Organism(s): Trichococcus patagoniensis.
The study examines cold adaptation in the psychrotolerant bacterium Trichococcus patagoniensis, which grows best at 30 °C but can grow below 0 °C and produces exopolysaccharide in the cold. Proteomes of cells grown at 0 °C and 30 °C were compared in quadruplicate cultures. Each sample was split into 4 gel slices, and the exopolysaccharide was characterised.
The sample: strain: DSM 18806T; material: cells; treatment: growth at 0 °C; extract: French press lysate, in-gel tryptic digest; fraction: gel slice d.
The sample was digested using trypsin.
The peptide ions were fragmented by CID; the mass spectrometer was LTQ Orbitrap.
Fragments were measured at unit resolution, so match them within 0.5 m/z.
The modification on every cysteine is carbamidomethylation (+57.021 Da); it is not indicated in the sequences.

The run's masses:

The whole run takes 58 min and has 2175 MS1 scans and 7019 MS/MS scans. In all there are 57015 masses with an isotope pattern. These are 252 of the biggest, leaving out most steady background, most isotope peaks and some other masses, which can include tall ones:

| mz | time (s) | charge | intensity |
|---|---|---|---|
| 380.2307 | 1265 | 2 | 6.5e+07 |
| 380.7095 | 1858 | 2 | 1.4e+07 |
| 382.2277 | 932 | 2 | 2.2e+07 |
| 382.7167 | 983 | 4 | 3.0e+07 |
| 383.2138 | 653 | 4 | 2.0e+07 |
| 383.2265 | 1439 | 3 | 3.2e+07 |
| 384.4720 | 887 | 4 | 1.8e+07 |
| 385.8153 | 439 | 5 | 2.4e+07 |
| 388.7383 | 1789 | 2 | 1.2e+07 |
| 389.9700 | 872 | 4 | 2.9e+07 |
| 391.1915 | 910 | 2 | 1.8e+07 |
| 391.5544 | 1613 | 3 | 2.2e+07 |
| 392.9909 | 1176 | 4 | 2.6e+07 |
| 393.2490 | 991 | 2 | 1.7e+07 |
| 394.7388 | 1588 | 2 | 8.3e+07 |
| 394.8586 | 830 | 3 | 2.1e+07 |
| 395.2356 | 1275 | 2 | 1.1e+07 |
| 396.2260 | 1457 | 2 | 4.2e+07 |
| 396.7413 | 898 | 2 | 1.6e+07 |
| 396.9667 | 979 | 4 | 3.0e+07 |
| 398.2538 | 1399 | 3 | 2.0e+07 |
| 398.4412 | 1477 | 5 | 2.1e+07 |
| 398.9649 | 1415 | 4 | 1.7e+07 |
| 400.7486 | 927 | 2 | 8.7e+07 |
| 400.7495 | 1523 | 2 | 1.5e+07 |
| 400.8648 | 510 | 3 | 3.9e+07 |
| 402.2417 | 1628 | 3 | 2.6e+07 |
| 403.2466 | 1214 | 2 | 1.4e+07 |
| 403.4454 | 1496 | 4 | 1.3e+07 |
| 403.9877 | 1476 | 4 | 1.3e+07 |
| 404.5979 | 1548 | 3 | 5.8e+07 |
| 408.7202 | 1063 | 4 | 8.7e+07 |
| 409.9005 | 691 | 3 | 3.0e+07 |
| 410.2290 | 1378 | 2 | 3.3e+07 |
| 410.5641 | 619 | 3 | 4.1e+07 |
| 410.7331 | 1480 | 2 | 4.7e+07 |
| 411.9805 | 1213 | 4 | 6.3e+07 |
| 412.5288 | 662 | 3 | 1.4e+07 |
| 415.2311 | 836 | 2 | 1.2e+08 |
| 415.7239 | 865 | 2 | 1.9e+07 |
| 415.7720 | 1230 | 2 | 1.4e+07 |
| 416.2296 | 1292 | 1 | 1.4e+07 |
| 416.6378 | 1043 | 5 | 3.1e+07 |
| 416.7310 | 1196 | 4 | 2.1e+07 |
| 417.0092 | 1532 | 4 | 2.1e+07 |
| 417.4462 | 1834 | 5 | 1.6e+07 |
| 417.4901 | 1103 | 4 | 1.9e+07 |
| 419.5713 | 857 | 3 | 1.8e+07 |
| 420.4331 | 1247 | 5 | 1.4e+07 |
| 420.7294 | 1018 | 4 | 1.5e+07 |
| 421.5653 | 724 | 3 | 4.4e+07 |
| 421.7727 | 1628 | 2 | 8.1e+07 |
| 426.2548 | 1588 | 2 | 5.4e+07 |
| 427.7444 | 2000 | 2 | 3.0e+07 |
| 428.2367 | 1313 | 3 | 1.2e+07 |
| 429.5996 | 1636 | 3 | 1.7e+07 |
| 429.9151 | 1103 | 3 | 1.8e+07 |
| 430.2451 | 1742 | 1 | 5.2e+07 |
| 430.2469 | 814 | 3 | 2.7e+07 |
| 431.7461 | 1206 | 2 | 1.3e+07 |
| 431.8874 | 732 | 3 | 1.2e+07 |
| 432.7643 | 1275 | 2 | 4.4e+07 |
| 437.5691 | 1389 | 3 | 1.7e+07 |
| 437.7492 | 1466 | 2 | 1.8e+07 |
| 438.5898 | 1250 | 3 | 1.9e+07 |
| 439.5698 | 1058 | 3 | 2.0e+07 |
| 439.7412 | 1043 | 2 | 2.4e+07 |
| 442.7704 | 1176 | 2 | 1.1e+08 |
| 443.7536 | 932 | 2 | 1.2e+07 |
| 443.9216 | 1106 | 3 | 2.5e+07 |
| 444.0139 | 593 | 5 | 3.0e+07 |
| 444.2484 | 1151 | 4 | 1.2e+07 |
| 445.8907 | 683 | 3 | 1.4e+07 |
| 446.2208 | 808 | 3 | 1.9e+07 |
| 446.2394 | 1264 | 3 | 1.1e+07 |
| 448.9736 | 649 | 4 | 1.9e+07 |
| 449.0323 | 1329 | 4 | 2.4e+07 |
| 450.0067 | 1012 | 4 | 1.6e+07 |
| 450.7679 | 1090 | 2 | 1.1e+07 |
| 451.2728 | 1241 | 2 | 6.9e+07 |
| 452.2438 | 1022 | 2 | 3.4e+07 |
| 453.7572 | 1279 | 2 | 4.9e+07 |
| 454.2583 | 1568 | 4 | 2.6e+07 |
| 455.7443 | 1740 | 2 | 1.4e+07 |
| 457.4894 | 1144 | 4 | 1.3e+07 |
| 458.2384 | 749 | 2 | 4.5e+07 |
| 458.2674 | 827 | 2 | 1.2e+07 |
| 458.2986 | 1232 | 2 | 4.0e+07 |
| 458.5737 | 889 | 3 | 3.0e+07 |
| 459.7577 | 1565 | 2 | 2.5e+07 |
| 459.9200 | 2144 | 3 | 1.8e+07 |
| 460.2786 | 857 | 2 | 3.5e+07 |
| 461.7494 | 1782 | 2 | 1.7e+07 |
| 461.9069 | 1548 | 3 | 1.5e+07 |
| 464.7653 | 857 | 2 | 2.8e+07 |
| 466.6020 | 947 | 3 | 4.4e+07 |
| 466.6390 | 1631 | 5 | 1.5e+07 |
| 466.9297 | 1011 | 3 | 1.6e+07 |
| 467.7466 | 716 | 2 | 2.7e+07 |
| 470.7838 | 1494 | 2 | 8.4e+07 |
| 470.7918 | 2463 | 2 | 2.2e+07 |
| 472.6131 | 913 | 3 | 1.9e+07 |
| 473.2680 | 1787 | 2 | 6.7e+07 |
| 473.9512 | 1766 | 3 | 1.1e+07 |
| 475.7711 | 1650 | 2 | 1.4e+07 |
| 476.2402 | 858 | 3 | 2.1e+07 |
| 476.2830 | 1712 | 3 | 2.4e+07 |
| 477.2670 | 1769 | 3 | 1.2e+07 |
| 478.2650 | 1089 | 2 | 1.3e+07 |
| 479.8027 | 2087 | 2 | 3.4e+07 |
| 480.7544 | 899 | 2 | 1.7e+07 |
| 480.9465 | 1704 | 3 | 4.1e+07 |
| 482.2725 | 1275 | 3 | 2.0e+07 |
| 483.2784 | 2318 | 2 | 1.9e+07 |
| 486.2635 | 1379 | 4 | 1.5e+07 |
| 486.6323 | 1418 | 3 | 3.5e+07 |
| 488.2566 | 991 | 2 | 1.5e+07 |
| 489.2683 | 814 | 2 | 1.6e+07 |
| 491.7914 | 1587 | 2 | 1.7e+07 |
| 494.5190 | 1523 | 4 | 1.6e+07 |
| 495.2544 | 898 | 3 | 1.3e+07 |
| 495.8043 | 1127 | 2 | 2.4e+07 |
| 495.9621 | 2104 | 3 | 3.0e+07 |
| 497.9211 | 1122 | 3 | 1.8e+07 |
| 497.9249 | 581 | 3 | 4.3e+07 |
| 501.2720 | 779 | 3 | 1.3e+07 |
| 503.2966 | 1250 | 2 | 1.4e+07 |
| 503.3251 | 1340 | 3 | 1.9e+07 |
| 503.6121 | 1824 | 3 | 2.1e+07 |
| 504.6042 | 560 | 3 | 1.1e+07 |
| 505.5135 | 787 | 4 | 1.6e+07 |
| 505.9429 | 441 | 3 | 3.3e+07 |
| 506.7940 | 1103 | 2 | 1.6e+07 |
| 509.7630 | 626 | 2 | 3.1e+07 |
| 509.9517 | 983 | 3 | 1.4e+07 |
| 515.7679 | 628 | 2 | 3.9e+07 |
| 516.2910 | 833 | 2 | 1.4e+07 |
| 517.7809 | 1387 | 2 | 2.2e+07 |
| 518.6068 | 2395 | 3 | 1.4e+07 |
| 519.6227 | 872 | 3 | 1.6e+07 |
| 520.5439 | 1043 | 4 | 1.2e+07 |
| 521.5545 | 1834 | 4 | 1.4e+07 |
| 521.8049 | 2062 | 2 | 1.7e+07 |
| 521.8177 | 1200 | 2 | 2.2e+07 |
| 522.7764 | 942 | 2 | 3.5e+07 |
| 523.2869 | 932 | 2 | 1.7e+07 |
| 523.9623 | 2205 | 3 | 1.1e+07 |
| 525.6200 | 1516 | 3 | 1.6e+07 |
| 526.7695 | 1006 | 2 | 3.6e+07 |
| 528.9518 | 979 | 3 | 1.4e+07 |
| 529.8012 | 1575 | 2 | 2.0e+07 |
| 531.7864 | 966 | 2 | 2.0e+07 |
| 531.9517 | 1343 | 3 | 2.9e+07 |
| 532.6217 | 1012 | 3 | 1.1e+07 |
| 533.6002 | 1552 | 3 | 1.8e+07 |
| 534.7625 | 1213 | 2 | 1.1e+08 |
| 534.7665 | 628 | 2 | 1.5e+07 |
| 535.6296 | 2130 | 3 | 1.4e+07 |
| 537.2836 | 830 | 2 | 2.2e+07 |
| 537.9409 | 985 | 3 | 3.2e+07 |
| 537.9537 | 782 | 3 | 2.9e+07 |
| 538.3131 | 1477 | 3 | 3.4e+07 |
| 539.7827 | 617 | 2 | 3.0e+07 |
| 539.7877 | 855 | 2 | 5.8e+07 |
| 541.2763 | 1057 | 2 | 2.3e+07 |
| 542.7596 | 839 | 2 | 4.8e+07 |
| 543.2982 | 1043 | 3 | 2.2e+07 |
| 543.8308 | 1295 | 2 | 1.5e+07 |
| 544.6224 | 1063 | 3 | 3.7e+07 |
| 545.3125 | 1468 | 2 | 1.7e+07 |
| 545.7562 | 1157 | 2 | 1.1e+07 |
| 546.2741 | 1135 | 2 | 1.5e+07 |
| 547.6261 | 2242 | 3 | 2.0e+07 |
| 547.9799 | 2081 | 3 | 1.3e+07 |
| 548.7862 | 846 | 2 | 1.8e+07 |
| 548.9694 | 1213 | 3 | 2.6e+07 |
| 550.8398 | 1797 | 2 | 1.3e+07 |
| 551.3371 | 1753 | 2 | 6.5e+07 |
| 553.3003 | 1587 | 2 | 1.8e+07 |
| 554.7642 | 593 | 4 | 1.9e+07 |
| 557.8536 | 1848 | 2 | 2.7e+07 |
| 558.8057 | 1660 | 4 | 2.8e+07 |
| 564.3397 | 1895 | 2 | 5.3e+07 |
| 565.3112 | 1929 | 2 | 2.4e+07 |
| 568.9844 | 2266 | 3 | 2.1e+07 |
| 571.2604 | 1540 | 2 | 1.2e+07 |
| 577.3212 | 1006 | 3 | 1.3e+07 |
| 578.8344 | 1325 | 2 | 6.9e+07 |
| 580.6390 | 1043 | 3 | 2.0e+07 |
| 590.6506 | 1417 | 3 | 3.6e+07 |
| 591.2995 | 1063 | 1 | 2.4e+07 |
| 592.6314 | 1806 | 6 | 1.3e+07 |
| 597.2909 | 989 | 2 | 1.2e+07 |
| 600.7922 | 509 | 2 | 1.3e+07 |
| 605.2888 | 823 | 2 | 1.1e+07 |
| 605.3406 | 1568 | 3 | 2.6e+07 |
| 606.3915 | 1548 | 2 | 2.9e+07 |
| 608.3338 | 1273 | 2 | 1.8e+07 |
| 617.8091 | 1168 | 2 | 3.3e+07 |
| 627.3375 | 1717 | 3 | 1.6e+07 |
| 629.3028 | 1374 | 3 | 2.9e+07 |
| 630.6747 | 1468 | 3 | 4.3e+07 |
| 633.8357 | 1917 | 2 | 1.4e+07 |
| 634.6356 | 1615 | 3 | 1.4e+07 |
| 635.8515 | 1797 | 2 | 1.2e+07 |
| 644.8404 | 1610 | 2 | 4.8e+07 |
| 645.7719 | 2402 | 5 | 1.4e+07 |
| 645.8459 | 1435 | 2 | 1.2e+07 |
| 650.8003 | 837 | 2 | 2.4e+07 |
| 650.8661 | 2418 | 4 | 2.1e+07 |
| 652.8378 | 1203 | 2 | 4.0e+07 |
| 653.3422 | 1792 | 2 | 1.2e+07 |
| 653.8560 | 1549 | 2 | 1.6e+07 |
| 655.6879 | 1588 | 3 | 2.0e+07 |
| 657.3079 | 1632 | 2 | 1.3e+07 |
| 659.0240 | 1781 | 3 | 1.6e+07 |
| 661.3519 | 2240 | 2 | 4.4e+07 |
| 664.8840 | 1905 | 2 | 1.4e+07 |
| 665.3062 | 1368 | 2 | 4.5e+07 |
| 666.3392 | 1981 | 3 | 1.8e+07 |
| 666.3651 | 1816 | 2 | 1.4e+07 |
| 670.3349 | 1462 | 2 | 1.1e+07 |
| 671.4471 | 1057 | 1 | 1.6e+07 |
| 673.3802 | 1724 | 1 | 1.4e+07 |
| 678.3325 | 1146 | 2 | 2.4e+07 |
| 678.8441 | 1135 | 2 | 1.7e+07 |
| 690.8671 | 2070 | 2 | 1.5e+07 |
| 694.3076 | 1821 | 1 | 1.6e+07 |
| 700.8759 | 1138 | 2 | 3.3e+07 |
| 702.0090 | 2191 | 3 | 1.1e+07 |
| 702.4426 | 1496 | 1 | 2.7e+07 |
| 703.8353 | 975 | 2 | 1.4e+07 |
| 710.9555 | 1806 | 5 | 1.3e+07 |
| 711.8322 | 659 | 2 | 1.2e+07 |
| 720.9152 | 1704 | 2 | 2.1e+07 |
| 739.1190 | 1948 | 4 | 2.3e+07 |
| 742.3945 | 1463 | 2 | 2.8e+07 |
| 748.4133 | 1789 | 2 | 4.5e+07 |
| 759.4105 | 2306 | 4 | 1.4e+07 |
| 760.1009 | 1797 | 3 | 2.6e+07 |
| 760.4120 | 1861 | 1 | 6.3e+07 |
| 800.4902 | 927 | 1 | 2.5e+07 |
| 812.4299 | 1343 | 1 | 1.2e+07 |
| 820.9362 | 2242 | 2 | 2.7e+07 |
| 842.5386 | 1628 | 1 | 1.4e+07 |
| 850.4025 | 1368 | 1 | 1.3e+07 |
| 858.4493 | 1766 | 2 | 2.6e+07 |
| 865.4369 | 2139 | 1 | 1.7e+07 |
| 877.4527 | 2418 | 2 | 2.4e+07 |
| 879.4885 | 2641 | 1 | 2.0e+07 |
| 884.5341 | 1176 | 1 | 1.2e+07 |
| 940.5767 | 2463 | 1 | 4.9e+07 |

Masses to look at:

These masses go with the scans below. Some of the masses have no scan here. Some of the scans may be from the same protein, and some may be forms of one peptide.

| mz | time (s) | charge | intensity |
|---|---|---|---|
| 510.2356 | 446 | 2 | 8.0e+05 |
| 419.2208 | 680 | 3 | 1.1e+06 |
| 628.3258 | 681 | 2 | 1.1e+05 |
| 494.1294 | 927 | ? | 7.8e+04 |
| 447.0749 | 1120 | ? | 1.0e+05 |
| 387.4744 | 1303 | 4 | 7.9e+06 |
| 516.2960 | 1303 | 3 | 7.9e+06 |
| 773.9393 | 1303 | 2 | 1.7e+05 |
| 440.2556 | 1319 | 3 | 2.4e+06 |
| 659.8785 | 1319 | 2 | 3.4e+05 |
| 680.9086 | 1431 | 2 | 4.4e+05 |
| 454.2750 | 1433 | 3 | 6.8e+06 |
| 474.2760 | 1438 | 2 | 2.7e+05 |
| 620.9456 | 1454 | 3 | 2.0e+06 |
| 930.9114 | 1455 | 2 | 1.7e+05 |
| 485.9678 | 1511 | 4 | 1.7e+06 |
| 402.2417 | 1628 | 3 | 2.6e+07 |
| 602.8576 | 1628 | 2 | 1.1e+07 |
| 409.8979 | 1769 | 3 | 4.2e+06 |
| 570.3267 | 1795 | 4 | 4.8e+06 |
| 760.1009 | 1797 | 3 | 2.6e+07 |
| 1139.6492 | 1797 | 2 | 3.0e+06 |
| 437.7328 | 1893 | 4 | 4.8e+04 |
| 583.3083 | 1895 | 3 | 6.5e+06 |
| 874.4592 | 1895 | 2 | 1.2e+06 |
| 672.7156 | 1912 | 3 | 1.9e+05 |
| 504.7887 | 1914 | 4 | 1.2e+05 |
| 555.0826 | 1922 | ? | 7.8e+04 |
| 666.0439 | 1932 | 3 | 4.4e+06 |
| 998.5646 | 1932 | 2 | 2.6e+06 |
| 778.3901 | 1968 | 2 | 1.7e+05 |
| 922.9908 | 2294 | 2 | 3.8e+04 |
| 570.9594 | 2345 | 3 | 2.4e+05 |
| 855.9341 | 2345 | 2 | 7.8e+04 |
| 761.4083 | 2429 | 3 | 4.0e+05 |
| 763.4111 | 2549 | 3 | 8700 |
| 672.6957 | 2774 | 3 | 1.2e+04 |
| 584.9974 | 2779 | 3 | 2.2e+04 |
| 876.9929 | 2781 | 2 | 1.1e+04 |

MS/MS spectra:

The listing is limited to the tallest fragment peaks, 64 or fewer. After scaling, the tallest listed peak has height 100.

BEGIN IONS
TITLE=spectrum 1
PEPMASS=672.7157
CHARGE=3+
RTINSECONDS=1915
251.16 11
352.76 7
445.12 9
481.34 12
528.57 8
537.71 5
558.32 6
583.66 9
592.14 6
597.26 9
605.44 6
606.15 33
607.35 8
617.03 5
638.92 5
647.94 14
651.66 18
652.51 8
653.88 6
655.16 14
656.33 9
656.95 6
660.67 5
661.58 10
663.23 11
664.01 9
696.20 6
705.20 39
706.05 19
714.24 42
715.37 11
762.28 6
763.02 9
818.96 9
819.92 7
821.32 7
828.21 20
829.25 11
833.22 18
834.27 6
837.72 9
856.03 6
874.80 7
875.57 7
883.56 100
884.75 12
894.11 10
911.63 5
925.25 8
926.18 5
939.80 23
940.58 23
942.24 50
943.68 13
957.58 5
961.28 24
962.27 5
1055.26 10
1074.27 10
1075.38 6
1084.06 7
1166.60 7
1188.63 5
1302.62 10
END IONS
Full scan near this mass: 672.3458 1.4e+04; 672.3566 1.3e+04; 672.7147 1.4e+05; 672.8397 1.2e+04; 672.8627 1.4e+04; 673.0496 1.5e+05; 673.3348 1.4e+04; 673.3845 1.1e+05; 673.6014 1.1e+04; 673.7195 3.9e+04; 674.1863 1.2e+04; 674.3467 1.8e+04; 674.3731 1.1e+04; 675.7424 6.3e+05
Annotated peaks:
445.12  y4+
617.03  y6+ +GD
714.24  y7+ +P
828.21  y8+ +N
942.24  y9+ +N
1055.26  y10+ +L
592.14  y11++ +Q
762.28  y14++ +LVQ
818.96  y15++ +L
883.56  y16++ +E
939.80  y17++ +L
606.15  b5+
705.20  b6+ +V
833.22  b7+ +Q
961.28  b8+ +Q
481.34  b8++
1074.27  b9+ +L
537.71  b9++
1302.62  b11+ +NN
651.66  b11++
696.20  y7-H2O+
925.25  y9-NH3+
706.05  b6+ isotope
715.37  y7+ isotope
829.25  y8+ isotope
834.27  b7+ isotope
926.18  y9-NH3+ isotope
962.27  b8+ isotope
1075.38  b9+ isotope
Possible peptides:
- HLELLVQQLNNPGDVAKK [99%]
Protein: Chromosome segregation DNA-binding protein (C8U37_11311, A0A2T5IIF8)

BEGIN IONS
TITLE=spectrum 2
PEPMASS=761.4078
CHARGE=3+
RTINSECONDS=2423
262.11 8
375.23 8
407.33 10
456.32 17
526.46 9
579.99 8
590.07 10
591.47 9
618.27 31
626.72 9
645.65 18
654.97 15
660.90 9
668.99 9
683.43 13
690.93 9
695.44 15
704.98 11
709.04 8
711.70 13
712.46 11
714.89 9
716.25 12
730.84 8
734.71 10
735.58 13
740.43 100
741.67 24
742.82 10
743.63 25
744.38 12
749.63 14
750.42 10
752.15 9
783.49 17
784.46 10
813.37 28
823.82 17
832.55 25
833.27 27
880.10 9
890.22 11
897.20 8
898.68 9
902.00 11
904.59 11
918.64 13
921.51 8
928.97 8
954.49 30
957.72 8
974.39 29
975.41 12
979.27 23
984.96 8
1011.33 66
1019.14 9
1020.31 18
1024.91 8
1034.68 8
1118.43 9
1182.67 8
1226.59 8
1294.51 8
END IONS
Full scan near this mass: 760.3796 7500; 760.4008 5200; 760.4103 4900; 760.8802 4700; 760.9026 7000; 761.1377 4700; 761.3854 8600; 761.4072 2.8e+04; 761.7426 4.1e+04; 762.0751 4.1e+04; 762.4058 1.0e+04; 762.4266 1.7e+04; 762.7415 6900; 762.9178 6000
Annotated peaks:
262.11  y2+ +SR
375.23  y3+ +L
618.27  y5+ +NE
974.39  y8+ +DQI
783.49  b7+
654.97  b12++
833.27  b15++ +DQI
890.22  b16++ +N
954.49  b17++ +E
1011.33  b18++ +L
784.46  b7+ isotope
975.41  y8+ isotope
Possible peptides:
- EAALRLEPVESLDQINELSR [90%]
Protein: Ribosomal protein S18 acetylase RimI-like enzyme (C8U37_10367, A0A2T5IPD1)

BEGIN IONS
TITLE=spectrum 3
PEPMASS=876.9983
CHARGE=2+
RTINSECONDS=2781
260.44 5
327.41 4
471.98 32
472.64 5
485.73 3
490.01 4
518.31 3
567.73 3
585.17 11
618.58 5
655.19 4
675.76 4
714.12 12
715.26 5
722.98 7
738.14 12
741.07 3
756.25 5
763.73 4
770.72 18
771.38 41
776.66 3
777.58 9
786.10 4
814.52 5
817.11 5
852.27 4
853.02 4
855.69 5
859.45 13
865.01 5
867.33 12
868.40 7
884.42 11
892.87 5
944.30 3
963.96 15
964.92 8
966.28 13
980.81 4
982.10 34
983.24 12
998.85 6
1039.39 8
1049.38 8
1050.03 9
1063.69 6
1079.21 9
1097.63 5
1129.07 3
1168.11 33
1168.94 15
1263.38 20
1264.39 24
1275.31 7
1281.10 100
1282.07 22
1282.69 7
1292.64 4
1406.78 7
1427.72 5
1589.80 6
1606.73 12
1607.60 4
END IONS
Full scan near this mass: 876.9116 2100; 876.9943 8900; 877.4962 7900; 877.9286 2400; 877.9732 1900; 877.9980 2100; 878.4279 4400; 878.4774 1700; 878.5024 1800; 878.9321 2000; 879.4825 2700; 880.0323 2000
Annotated peaks:
471.98  y4+
585.17  y5+ +I
714.12  y6+ +E
771.38  y7+ +G
884.42  y8+ +L
756.25  b7+
982.10  b9+ +LL
1039.39  b10+ +G
1606.73  b15+
867.33  y8-NH3+
1406.78  y13-H2O+
738.14  b7-H2O+
852.27  b8-NH3+
1263.38  b12-H2O+
1264.39  b12-NH3+
1589.80  b15-NH3+
715.26  y6+ isotope
868.40  y8-NH3+ isotope
983.24  b9+ isotope
1607.60  b15+ isotope
Possible peptides:
- SIQAEQVLLGEIPDLK [99%]
Protein: Site-specific DNA-methyltransferase (Adenine-specific) (C8U37_101164, A0A2T5IR87)

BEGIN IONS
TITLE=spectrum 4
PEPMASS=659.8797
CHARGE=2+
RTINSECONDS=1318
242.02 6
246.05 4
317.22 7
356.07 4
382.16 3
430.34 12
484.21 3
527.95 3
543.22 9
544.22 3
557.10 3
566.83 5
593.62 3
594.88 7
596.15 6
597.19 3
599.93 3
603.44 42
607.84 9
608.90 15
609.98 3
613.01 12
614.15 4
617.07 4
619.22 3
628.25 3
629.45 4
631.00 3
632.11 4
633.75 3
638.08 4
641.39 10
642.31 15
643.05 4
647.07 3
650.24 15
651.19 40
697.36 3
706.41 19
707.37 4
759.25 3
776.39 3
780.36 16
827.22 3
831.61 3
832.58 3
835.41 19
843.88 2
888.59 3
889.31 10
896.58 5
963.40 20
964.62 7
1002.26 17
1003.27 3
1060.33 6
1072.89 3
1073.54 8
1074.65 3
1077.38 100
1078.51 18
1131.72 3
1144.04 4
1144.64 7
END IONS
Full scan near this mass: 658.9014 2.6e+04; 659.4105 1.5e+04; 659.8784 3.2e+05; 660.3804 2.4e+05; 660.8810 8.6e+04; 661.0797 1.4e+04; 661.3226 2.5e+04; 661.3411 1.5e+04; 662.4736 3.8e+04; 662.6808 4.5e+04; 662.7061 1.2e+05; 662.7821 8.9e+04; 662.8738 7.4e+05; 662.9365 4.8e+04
Annotated peaks:
246.05  y2+ +AR
317.22  y3+ +A
430.34  y4+ +L
543.22  y5+ +I
706.41  y6+ +Y
835.41  y7+ +E
963.40  y8+ +Q
1077.38  y9+ +N
603.44  y10++ +K
242.02  b2+ +LK
356.07  b3+ +N
484.21  b4+ +Q
613.01  b5+ +E
776.39  b6+ +Y
889.31  b7+ +I
1002.26  b8+ +L
1073.54  b9+ +A
1144.64  b10+ +A
596.15  b5-NH3+
759.25  b6-NH3+
651.19  precursor-H2O++
544.22  y5+ isotope
597.19  b5-NH3+ isotope
614.15  b5+ isotope
707.37  y6+ isotope
1003.27  b8+ isotope
1074.65  b9+ isotope
1078.51  y9+ isotope
Possible peptides:
- LKNQEYILAAR [99%]
Protein: Oligopeptide transport system permease protein (C8U37_10836, A0A2T5IKX8)

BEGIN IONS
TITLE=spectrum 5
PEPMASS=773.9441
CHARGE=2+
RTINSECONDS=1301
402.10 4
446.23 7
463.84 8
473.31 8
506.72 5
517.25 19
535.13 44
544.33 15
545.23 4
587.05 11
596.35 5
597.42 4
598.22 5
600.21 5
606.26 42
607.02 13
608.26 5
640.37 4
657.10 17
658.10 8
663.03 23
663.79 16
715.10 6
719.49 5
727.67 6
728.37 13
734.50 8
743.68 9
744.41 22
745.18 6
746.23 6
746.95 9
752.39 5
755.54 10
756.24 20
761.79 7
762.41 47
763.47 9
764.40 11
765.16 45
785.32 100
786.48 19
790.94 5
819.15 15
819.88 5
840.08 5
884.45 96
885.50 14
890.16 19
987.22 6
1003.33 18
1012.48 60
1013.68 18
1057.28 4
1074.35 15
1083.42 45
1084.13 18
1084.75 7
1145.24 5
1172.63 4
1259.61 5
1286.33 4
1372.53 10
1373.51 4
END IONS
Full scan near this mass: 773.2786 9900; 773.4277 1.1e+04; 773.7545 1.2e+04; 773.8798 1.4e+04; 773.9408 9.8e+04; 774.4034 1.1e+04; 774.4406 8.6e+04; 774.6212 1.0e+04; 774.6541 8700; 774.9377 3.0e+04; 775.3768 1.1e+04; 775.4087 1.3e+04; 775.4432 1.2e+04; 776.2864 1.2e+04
Annotated peaks:
402.10  y3+ +NIR
473.31  y4+ +A
544.33  y5+ +A
657.10  y6+ +L
728.37  y7+ +A
785.32  y8+ +G
884.45  y9+ +V
1012.48  y10+ +K
506.72  y10++
1083.42  y11+ +A
606.26  y12++ +K
535.13  b5+
663.03  b6+ +K
762.41  b7+ +V
819.15  b8+ +G
890.16  b9+ +A
1003.33  b10+ +L
1074.35  b11+ +A
1259.61  b13+ +AN
1372.53  b14+ +I
640.37  y6-NH3+
517.25  b5-H2O+
744.41  b7-H2O+
765.16  precursor-H2O++
545.23  y5+ isotope
658.10  y6+ isotope
763.47  b7+ isotope
786.48  y8+ isotope
885.50  y9+ isotope
1013.68  y10+ isotope
1373.51  b14+ isotope
Possible peptides:
- GYDKAKVGALAANIR [99%]
Protein: Large ribosomal subunit protein uL6 (rplF, A0A2T5IP81)

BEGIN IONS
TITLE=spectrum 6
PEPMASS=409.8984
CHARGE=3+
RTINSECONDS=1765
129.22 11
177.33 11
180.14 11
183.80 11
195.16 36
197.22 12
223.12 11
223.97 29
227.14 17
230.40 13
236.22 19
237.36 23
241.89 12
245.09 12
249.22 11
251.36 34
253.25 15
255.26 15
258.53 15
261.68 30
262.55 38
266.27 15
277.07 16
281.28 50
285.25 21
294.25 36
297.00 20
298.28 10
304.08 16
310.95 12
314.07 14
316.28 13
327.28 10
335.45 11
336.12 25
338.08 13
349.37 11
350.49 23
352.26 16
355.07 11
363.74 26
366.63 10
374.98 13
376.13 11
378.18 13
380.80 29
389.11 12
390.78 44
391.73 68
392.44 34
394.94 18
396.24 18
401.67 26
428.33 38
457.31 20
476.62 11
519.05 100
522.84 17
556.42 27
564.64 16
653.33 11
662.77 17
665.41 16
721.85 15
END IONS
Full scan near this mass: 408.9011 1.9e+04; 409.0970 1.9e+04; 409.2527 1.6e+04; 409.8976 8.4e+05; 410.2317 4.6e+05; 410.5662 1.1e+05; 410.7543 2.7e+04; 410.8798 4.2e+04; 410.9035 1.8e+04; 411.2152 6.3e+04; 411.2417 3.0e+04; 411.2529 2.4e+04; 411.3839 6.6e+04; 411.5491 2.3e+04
Annotated peaks: none made
Possible peptides: none found

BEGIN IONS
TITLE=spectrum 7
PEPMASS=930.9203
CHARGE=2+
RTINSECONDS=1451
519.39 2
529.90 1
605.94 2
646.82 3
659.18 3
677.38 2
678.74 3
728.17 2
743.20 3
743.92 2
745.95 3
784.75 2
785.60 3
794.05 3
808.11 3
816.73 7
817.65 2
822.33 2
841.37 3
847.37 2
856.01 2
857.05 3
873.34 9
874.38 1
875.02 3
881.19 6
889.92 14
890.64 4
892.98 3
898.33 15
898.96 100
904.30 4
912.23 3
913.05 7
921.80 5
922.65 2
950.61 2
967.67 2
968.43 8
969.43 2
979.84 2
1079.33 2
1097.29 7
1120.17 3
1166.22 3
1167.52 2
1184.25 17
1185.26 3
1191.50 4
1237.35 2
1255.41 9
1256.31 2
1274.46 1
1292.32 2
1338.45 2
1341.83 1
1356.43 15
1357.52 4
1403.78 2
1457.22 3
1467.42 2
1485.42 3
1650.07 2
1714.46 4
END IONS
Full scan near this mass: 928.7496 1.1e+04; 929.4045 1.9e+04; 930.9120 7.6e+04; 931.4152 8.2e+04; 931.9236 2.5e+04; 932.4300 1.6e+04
Annotated peaks:
794.05  y6+
881.19  y7+ +S
968.43  y8+ +S
1097.29  y9+ +E
1184.25  y10+ +S
1255.41  y11+ +A
1356.43  y12+ +T
678.74  y12++
1485.42  y13+ +E
743.20  y13++
816.73  y14++ +F
873.34  y15++ +L
1457.22  b13+
1714.46  b15+ +KE
1079.33  y9-H2O+
1166.22  y10-H2O+
659.18  b6-H2O+
921.80  precursor-H2O++
969.43  y8+ isotope
1185.26  y10+ isotope
1256.31  y11+ isotope
1357.52  y12+ isotope
Possible peptides:
- DLFETASESSM(+15.99)QDKEK [99%]
Protein: Oligopeptide transport system permease protein (C8U37_10836, A0A2T5IKX8)

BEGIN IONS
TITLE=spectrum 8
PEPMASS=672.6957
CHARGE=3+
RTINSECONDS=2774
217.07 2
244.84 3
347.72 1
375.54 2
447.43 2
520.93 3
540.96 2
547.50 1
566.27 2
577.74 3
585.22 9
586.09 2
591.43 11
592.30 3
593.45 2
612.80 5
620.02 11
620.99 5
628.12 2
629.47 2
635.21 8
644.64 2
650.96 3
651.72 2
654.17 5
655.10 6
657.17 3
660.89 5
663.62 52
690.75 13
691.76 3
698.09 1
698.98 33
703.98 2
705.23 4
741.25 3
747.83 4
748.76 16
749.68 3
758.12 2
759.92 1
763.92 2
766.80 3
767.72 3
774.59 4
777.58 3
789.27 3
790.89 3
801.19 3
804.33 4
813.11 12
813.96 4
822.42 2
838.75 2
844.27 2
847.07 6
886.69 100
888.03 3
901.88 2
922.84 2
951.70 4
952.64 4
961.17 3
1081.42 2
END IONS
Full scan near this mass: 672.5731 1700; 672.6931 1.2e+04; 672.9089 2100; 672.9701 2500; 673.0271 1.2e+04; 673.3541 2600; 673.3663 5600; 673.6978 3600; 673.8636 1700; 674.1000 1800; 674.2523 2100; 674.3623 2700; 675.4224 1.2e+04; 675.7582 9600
Annotated peaks:
585.22  y10++
663.62  y12++ +GV
698.98  y13++ +A
748.76  y14++ +V
813.11  y15++ +E
886.69  y16++ +F
591.43  y16+++
951.70  y17++ +M
244.84  b2+ +IM
520.93  b4+ +FE
620.02  b5+ +V
620.99  b5+ isotope
Possible peptides:
- IMFEVAGVPEEVAREALR [99%]
Protein: Large ribosomal subunit protein uL16 (rplP, A0A2T5IP78)

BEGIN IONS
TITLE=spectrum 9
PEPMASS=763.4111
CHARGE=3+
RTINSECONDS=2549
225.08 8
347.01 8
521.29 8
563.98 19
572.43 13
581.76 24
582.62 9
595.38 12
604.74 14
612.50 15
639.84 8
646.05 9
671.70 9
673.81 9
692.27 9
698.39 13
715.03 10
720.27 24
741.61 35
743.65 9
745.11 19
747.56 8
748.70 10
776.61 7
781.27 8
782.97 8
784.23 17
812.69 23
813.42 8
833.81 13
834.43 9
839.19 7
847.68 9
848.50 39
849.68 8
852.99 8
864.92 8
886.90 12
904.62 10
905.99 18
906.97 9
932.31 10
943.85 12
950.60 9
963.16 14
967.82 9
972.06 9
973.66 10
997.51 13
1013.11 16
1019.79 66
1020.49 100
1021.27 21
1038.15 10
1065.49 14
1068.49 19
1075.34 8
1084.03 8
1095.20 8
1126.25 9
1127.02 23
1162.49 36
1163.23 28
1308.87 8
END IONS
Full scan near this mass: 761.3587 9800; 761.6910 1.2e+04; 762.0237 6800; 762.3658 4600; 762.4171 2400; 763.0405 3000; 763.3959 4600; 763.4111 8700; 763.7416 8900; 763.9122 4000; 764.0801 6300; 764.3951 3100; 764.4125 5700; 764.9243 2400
Annotated peaks:
1065.49  y11+
1162.49  y12+ +P
581.76  y12++
563.98  b9++
612.50  b10++ +P
698.39  b12++ +DG
833.81  b15++ +ATV
784.23  b14++ or y15-H2O++
Possible peptides:
- KKDM(+15.99)ALLYFPDGATVAGVFTK [90%]
Protein: Arginine biosynthesis bifunctional protein ArgJ (argJ, A0A2T5IIL9)

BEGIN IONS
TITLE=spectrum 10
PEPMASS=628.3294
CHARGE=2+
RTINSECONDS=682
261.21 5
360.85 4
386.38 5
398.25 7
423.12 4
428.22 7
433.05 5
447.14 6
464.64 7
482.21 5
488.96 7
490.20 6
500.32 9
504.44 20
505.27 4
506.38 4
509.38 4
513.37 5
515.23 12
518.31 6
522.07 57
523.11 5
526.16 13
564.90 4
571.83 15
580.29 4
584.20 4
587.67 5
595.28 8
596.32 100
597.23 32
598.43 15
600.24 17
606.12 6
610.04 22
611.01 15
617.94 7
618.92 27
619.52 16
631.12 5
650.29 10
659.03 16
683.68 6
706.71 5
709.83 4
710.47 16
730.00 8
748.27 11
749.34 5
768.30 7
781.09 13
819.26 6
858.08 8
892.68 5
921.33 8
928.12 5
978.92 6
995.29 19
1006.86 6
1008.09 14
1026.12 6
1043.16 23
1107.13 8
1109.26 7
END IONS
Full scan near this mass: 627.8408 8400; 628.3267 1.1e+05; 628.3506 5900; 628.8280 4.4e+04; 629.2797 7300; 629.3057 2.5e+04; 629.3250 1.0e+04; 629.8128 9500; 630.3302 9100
Annotated peaks:
526.16  y4+
781.09  y7+ +AIA
928.12  y8+ +M(+15.99)
464.64  y8++
1043.16  y9+ +D
522.07  y9++
571.83  y10++ +V
659.03  b6+
730.00  b7+ +A
858.08  b8+ +Q
995.29  b9+ +H
1109.26  b10+ +N
447.14  a4+
631.12  a6+
618.92  precursor-H2O++
Possible peptides:
- IVDM(+15.99)AIAQHNK [99%]
Protein: Lipid II isoglutaminyl synthase (glutamine-hydrolyzing) subunit GatD (gatD, A0A2T5IN61)

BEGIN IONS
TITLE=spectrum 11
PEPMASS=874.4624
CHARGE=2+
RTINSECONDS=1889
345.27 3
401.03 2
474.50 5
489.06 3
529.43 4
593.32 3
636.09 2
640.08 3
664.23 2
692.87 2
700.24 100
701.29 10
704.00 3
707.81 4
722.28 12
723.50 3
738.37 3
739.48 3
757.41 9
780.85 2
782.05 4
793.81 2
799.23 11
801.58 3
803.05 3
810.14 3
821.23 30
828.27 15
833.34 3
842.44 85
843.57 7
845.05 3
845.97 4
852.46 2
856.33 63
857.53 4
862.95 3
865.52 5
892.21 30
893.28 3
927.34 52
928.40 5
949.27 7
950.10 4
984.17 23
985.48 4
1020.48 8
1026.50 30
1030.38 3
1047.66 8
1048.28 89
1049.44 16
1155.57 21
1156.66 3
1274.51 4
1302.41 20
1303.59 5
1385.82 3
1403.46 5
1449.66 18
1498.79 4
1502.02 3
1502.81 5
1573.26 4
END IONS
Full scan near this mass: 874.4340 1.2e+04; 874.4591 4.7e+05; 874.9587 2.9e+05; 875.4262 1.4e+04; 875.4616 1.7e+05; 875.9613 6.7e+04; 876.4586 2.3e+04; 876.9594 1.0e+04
Annotated peaks:
345.27  y3+ +VAR
700.24  y6+ +PEE
799.23  y7+ +V
856.33  y8+ +G
927.34  y9+ +A
1026.50  y10+ +V
1155.57  y11+ +E
1302.41  y12+ +F
1449.66  y13+ +M(+15.99)
845.97  y15++ +KI
593.32  b5+
722.28  b6+ +E
821.23  b7+ +V
892.21  b8+ +A
949.27  b9+ +G
1048.28  b10+ +V
1274.51  b12+ +PE
1403.46  b13+ +E
1502.81  b14+ +V
1030.38  b10-H2O+
1020.48  a10+
701.29  y6+ isotope
893.28  b8+ isotope
928.40  y9+ isotope
950.10  b9+ isotope
1049.44  b10+ isotope
1156.66  y11+ isotope
1303.59  y12+ isotope
Possible peptides:
- GKIM(+15.99)FEVAGVPEEVAR [99%]
Protein: Large ribosomal subunit protein uL16 (rplP, A0A2T5IP78)

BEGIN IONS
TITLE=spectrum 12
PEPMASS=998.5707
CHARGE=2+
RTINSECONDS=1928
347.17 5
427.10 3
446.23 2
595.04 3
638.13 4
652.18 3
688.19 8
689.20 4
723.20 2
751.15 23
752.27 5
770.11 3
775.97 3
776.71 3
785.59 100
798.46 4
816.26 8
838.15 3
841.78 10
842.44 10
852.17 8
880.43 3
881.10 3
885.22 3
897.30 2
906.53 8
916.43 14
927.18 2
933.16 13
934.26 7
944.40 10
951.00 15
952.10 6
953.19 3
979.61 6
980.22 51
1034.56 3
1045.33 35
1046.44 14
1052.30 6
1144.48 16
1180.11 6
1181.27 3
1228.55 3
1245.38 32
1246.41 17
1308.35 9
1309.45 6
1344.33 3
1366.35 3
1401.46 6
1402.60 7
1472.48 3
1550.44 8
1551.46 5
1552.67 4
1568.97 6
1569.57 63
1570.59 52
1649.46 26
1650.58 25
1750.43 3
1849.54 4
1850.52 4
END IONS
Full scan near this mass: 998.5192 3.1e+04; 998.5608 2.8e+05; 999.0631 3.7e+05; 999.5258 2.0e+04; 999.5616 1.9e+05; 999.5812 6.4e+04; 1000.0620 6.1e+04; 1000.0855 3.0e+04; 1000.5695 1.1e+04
Annotated peaks:
347.17  y3+ +TVK
446.23  y4+ +V
688.19  y7+ +GNA
816.26  y8+ +Q
944.40  y9+ +Q
1045.33  y10+ +T
1144.48  y11+ +V
1245.38  y12+ +T
1344.33  y13+ +V
1401.46  y14+ +G
1472.48  y15+ +A
1569.57  y16+ +P
785.59  y16++
841.78  y17++ +I
906.53  y18++ +E
427.10  b4+
595.04  b6+ +PA
652.18  b7+ +G
751.15  b8+ +V
852.17  b9+ +T
1052.30  b11+ +VT
1308.35  b13+ +QQ
1550.44  b16+ +GNA
1649.46  b17+ +V
927.18  y9-NH3+
933.16  b10-H2O+
723.20  a8+
689.20  y7+ isotope
752.27  b8+ isotope
934.26  b10-H2O+ isotope
1046.44  y10+ isotope
1246.41  y12+ isotope
1309.45  b13+ isotope
1570.59  y16+ isotope
1650.58  b17+ isotope
Possible peptides:
- AIEIPAGVTVTQQGNAVTVK [99%]
Protein: Large ribosomal subunit protein uL6 (rplF, A0A2T5IP81)

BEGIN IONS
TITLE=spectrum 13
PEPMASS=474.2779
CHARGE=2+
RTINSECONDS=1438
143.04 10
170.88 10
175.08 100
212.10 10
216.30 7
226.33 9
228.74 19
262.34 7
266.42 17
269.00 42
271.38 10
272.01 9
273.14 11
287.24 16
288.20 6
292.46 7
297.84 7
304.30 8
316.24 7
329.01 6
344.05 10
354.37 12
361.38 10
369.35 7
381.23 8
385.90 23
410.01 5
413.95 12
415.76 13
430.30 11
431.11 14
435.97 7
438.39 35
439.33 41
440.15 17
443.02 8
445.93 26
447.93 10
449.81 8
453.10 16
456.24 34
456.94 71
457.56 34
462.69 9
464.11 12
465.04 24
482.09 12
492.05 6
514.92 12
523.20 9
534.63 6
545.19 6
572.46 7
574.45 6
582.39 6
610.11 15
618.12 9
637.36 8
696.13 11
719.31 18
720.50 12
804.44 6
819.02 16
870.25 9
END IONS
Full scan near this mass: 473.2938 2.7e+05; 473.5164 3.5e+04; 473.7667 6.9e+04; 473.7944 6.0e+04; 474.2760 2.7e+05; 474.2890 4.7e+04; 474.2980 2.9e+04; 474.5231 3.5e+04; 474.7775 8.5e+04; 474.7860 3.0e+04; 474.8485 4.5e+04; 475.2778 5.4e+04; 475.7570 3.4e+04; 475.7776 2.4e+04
Annotated peaks: none made
Possible peptides: not identified

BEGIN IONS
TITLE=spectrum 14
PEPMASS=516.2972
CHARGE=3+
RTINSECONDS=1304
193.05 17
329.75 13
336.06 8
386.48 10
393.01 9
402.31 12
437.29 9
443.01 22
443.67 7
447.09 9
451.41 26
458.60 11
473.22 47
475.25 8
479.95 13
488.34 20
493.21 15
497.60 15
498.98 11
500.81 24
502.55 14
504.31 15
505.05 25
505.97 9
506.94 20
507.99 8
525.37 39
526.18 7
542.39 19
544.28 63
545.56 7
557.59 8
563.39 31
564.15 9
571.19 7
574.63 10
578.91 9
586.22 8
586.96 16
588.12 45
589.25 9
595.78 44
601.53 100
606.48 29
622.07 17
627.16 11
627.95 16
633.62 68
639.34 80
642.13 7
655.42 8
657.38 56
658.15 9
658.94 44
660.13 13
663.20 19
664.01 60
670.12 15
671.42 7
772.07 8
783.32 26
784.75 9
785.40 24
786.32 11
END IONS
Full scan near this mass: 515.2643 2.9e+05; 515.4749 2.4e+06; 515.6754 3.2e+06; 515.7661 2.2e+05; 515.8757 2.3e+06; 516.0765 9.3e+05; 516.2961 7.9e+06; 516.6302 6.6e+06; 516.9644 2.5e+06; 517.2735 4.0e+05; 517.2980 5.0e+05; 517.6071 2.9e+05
The same neutral mass as scan 5, at another charge and at about the same time. Recurring here: scan 5's b6+, y3+, y4+, y5+, y6+, y8+, y10++ and y12++.
Annotated peaks:
402.31  y3+ +NIR
473.22  y4+ +A
544.28  y5+ +A
657.38  y6+ +L
785.40  y8+ +GA
506.94  y10++ +KV
542.39  y11++ +A
606.48  y12++ +K
664.01  y13++ +D
336.06  b3+ +GYD
663.20  b6+ +KAK
639.34  y6-H2O+
447.09  b4-NH3+
193.05  a2+
443.01  y9++ or y13+++
786.32  y8+ isotope
Possible peptides:
- GYDKAKVGALAANIR [99%]
Protein: Large ribosomal subunit protein uL6 (rplF, A0A2T5IP81)

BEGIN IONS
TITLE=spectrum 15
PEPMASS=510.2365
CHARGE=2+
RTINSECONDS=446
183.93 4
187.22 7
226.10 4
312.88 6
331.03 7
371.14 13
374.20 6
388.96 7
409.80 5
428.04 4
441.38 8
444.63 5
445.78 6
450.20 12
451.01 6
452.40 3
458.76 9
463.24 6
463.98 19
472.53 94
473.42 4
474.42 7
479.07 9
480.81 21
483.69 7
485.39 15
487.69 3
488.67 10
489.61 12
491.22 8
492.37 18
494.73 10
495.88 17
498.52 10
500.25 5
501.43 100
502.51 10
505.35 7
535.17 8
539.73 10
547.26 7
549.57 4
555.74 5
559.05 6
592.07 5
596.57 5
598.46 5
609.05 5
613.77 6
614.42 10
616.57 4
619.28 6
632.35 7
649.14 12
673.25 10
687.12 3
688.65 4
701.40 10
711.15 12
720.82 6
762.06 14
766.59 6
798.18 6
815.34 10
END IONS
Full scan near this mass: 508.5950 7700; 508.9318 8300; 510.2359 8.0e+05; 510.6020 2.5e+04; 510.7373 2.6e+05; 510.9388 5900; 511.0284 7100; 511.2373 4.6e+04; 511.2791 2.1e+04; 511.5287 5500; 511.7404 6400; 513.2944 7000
Annotated peaks:
535.17  y5+
592.07  y6+ +G
649.14  y7+ +G
762.06  y8+ +I
371.14  b3+ +KEI
485.39  b5+ +GG
614.42  b6+ +E
701.40  b7+ +S
815.34  b8+ +N
472.53  b9++ +E
501.43  precursor-H2O++
Possible peptides:
- KEIGGESNEG [99%]
Protein: Large ribosomal subunit protein uL16 (rplP, A0A2T5IP78)

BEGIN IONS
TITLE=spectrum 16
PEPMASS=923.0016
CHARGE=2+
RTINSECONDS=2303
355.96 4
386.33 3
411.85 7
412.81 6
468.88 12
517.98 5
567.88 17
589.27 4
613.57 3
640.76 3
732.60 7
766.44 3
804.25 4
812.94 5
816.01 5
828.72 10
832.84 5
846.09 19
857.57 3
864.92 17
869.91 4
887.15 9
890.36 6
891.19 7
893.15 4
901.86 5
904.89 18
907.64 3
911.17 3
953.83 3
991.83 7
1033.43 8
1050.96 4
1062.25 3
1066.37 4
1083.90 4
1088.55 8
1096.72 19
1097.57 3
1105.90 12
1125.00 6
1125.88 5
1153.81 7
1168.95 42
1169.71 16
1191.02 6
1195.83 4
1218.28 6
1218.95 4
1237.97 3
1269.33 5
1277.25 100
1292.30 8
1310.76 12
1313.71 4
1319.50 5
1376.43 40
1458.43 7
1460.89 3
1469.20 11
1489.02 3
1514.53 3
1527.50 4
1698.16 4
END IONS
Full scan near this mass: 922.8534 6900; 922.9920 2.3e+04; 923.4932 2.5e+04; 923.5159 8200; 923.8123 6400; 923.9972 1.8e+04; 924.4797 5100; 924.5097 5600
Annotated peaks:
1277.25  y13+
1376.43  y14+ +V
355.96  b4+
468.88  b5+ +I
567.88  b6+ +V
893.15  b9+ +PEV
Possible peptides:
- GVQAIVPEVSEFGGVAASK [90%]
Protein: Arginine biosynthesis bifunctional protein ArgJ (argJ, A0A2T5IIL9)

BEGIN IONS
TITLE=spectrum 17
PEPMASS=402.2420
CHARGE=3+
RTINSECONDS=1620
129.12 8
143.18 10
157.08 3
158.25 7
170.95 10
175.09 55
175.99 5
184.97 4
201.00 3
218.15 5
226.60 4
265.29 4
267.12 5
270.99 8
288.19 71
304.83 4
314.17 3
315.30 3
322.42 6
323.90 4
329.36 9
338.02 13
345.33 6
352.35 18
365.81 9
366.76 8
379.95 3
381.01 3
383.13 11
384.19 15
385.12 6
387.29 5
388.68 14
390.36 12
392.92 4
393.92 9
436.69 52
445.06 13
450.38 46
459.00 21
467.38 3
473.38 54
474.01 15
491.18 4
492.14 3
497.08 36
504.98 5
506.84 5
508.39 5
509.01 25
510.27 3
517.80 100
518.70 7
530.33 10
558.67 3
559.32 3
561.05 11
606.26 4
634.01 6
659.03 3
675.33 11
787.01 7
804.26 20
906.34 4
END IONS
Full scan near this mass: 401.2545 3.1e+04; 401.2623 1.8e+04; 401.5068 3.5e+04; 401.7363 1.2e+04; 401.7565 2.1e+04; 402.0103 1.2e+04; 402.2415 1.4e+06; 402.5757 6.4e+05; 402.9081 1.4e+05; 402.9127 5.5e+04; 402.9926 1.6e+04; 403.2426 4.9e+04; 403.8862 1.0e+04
Annotated peaks:
175.09  y1+ +R
288.19  y2+ +I
530.33  y4+ +EI
517.80  y8++
170.95  b2+ +GI
675.33  b6+
338.02  b6++
804.26  b7+ +E
157.08  y1-H2O+
384.19  y3-NH3+
329.36  b6-H2O++
450.38  b8-H2O++
383.13  y3-H2O+ or y9+++
Possible peptides:
- GIKYVNEIIR [99%]
Protein: Large ribosomal subunit protein uL6 (rplF, A0A2T5IP81)

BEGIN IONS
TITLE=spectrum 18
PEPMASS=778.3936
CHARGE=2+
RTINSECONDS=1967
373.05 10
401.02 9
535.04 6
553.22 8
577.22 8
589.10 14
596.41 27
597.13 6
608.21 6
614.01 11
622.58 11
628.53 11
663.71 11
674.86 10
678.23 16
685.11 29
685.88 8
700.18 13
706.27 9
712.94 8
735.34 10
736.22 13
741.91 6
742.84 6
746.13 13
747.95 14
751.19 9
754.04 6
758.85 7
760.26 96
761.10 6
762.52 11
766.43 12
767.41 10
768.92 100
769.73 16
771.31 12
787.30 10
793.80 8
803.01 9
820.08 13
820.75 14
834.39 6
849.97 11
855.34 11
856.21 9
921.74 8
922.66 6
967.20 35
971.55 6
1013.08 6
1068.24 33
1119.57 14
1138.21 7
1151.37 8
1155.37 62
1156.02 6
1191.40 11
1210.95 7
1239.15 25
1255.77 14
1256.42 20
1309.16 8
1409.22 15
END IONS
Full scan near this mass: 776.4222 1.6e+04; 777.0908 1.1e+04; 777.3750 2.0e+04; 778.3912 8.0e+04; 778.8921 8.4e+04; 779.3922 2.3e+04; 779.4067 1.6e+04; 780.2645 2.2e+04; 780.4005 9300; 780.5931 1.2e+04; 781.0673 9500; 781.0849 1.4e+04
Annotated peaks:
577.22  y5+
706.27  y6+ +E
820.08  y7+ +N
967.20  y8+ +F
1068.24  y9+ +T
1155.37  y10+ +S
1256.42  y11+ +T
628.53  y11++
685.11  y12++ +L
401.02  b4+
589.10  b6+ +ST
736.22  b7+ +F
849.97  b8+ +N
1239.15  b11+ +EM(+15.99)I
1409.22  b13+ +GI
1138.21  y10-NH3+
373.05  a4+
768.92  precursor-H2O++
Possible peptides:
- GELTSTFNEM(+15.99)IGIK [99%]
Protein: Large ribosomal subunit protein uL6 (rplF, A0A2T5IP81)

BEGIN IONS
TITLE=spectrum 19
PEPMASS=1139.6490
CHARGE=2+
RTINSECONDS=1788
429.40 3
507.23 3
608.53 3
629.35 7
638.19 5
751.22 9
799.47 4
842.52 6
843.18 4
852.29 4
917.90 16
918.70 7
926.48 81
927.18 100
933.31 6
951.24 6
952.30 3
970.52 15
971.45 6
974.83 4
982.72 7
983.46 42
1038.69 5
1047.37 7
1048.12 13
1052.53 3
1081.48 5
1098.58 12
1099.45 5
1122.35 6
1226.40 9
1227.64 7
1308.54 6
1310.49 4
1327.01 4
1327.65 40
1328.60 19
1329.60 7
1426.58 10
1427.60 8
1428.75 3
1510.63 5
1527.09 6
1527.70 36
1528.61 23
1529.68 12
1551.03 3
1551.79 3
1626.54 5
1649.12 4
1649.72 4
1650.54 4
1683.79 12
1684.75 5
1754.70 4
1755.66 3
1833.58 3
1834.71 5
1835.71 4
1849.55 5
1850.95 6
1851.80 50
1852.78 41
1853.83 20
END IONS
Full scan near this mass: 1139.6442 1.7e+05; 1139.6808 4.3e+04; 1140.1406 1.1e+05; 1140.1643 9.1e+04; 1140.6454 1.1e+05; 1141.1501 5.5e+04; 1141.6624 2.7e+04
Relative to scan 12, this peptide measures about 282.16 Da heavier. The peaks in common include that scan's b8+, b9+, b11+, b13+ and b17+. Shifted by that mass: that scan's y3+ to 629.35 (y6+ here), y7+ to 970.52 (y10+ here), y8+ to 1098.58 (y11+ here), y9+ to 1226.40 (y12+ here), y10+ to 1327.65 (y13+ here).
Annotated peaks:
629.35  y6+
799.47  y8+ +AV
970.52  y10+ +GN
1098.58  y11+ +Q
1226.40  y12+ +Q
1327.65  y13+ +T
1426.58  y14+ +V
1527.70  y15+ +T
1683.79  y17+ +GV
842.52  y17++
1754.70  y18+ +A
1851.80  y19+ +P
926.48  y19++
983.46  y20++ +I
1047.37  y21++ +E
751.22  b8+
852.29  b9+ +T
951.24  b10+ +V
1052.53  b11+ +T
1308.54  b13+ +QQ
1649.72  b17+
1081.48  y11-NH3+
1310.49  y13-NH3+
1510.63  y15-NH3+
933.31  b10-H2O+
917.90  y19-H2O++ or y19-NH3++
952.30  b10+ isotope
971.45  y10+ isotope
1099.45  y11+ isotope
1328.60  y13+ isotope
1427.60  y14+ isotope
1528.61  y15+ isotope
1650.54  b17+ isotope
1684.75  y17+ isotope
1755.66  y18+ isotope
1852.78  y19+ isotope
Possible peptides:
- AIEIPAGVTVTQQGNAVTVKGPK [99%]
Protein: Large ribosomal subunit protein uL6 (rplF, A0A2T5IP81)

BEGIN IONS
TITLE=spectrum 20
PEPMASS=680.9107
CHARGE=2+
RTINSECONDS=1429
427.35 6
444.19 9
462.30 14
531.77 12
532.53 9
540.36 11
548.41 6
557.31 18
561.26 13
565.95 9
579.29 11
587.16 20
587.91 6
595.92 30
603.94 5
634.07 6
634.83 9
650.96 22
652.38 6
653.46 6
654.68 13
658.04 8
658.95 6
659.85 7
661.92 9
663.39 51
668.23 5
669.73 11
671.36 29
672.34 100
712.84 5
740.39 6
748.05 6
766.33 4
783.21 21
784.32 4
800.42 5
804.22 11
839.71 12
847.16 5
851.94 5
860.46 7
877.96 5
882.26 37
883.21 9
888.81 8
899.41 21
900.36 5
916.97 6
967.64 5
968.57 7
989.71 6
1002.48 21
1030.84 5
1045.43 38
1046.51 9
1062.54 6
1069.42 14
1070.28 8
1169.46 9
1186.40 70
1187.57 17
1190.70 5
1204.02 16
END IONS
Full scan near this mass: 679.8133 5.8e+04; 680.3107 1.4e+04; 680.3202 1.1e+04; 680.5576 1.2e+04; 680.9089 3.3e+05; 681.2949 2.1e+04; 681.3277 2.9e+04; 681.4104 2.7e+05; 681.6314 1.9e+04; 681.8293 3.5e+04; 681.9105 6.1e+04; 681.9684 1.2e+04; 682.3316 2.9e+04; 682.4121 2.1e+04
Annotated peaks:
557.31  y4+
800.42  y6+ +NE
1062.54  y8+ +YV
531.77  y8++
1190.70  y9+ +K
595.92  y9++
652.38  y10++ +I
462.30  b4+
561.26  b5+ +V
804.22  b7+ +NE
1186.40  b10+ +IIR
540.36  y4-NH3+
668.23  y5-H2O+
1045.43  y8-NH3+
1169.46  b10-NH3+
444.19  y3+ or b4-H2O+
899.41  y7+ or b8-H2O+
1046.51  y8-NH3+ isotope
1187.57  b10+ isotope
Possible peptides:
- GIKYVNEIIRR [99%]
Protein: Large ribosomal subunit protein uL6 (rplF, A0A2T5IP81)

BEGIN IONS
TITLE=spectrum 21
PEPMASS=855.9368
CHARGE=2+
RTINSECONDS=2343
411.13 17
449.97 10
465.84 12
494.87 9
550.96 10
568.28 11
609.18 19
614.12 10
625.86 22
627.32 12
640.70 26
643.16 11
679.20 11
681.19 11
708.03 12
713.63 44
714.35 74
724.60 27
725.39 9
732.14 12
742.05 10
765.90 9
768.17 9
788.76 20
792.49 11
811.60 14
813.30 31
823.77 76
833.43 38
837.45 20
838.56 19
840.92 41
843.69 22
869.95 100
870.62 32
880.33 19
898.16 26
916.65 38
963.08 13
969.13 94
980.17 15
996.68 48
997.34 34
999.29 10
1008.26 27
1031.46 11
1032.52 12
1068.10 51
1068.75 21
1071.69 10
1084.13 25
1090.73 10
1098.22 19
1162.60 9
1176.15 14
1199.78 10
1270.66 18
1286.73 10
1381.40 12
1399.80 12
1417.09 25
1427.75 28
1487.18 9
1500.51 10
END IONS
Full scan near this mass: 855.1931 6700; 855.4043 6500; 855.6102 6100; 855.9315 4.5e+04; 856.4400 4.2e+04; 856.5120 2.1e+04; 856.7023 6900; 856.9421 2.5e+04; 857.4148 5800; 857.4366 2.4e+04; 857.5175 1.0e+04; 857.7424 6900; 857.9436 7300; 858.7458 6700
Annotated peaks:
627.32  y5+
813.30  y7+ +VS
869.95  y8+ +G
969.13  y9+ +V
1068.10  y10+ +V
643.16  b6+
742.05  b7+ +V
898.16  b9+ +VG
997.34  b10+ +V
880.33  b9-H2O+
714.35  y13++ or y6+
Possible peptides:
- ALVNNMVVGVSEGFM(+15.99)K [99%]
Protein: Large ribosomal subunit protein uL6 (rplF, A0A2T5IP81)

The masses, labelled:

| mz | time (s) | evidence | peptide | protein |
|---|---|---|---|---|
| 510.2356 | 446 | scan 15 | KEIGGESNEG | rplP |
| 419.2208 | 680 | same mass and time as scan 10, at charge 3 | IVDM(+15.99)AIAQHNK | gatD |
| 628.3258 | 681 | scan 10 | IVDM(+15.99)AIAQHNK | gatD |
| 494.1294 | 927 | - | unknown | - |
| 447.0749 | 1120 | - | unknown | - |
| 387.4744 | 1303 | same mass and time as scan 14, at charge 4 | GYDKAKVGALAANIR | rplF |
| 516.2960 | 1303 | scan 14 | GYDKAKVGALAANIR | rplF |
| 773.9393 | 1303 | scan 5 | GYDKAKVGALAANIR | rplF |
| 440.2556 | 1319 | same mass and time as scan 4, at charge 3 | LKNQEYILAAR | Oligopeptide transport system permease protein (A0A2T5IKX8) |
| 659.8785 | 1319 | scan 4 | LKNQEYILAAR | Oligopeptide transport system permease protein (A0A2T5IKX8) |
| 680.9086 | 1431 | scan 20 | GIKYVNEIIRR | rplF |
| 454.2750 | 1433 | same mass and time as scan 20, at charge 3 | GIKYVNEIIRR | rplF |
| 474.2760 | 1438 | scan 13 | unknown | - |
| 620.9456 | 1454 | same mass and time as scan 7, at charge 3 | DLFETASESSM(+15.99)QDKEK | Oligopeptide transport system permease protein (A0A2T5IKX8) |
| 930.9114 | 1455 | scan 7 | DLFETASESSM(+15.99)QDKEK | Oligopeptide transport system permease protein (A0A2T5IKX8) |
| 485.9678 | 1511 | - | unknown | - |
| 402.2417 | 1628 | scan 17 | GIKYVNEIIR | rplF |
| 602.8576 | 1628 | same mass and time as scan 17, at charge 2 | GIKYVNEIIR | rplF |
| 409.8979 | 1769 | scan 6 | unknown | - |
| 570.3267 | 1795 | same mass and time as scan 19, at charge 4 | AIEIPAGVTVTQQGNAVTVKGPK | rplF |
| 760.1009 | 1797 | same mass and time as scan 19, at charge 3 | AIEIPAGVTVTQQGNAVTVKGPK | rplF |
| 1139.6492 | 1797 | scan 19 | AIEIPAGVTVTQQGNAVTVKGPK | rplF |
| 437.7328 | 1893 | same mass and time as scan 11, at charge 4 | GKIM(+15.99)FEVAGVPEEVAR | rplP |
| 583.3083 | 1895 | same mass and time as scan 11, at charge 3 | GKIM(+15.99)FEVAGVPEEVAR | rplP |
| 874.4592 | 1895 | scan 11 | GKIM(+15.99)FEVAGVPEEVAR | rplP |
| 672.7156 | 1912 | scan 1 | HLELLVQQLNNPGDVAKK | Chromosome segregation DNA-binding protein (A0A2T5IIF8) |
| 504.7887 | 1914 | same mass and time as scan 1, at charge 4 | HLELLVQQLNNPGDVAKK | Chromosome segregation DNA-binding protein (A0A2T5IIF8) |
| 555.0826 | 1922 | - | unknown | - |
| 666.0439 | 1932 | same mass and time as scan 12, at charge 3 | AIEIPAGVTVTQQGNAVTVK | rplF |
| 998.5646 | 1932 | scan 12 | AIEIPAGVTVTQQGNAVTVK | rplF |
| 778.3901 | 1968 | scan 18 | GELTSTFNEM(+15.99)IGIK | rplF |
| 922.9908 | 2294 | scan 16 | GVQAIVPEVSEFGGVAASK | argJ |
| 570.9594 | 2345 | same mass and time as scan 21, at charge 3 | ALVNNMVVGVSEGFM(+15.99)K | rplF |
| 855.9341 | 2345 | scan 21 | ALVNNMVVGVSEGFM(+15.99)K | rplF |
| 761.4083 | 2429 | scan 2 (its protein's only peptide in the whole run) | EAALRLEPVESLDQINELSR | Ribosomal protein S18 acetylase RimI-like enzyme (A0A2T5IPD1) (rests on one peptide) |
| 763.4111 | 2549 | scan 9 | KKDM(+15.99)ALLYFPDGATVAGVFTK | argJ |
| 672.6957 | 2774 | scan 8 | IMFEVAGVPEEVAREALR | rplP |
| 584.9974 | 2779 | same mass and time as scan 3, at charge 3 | SIQAEQVLLGEIPDLK | Site-specific DNA-methyltransferase (Adenine-specific) (A0A2T5IR87) |
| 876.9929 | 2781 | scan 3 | SIQAEQVLLGEIPDLK | Site-specific DNA-methyltransferase (Adenine-specific) (A0A2T5IR87) |

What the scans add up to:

- Scans 4 and 7: 2 peptides of Oligopeptide transport system permease protein (C8U37_10836, A0A2T5IKX8). These scans cover residues 18-33 and 235-245 of its 348 residues.
- Scans 5, 12, 14, 17, 18, 19, 20 and 21: 7 peptides of Large ribosomal subunit protein uL6 (rplF, A0A2T5IP81). These scans cover residues 8-44, 70-85, 135-149 and 161-171 of its 178 residues.
- Scans 8, 11 and 15: 3 peptides of Large ribosomal subunit protein uL16 (rplP, A0A2T5IP78). These scans cover residues 100-119 and 135-144 of its 144 residues.
- Scans 9 and 16: 2 peptides of Arginine biosynthesis bifunctional protein ArgJ (argJ, A0A2T5IIL9). These scans cover residues 29-49 and 130-148 of its 408 residues.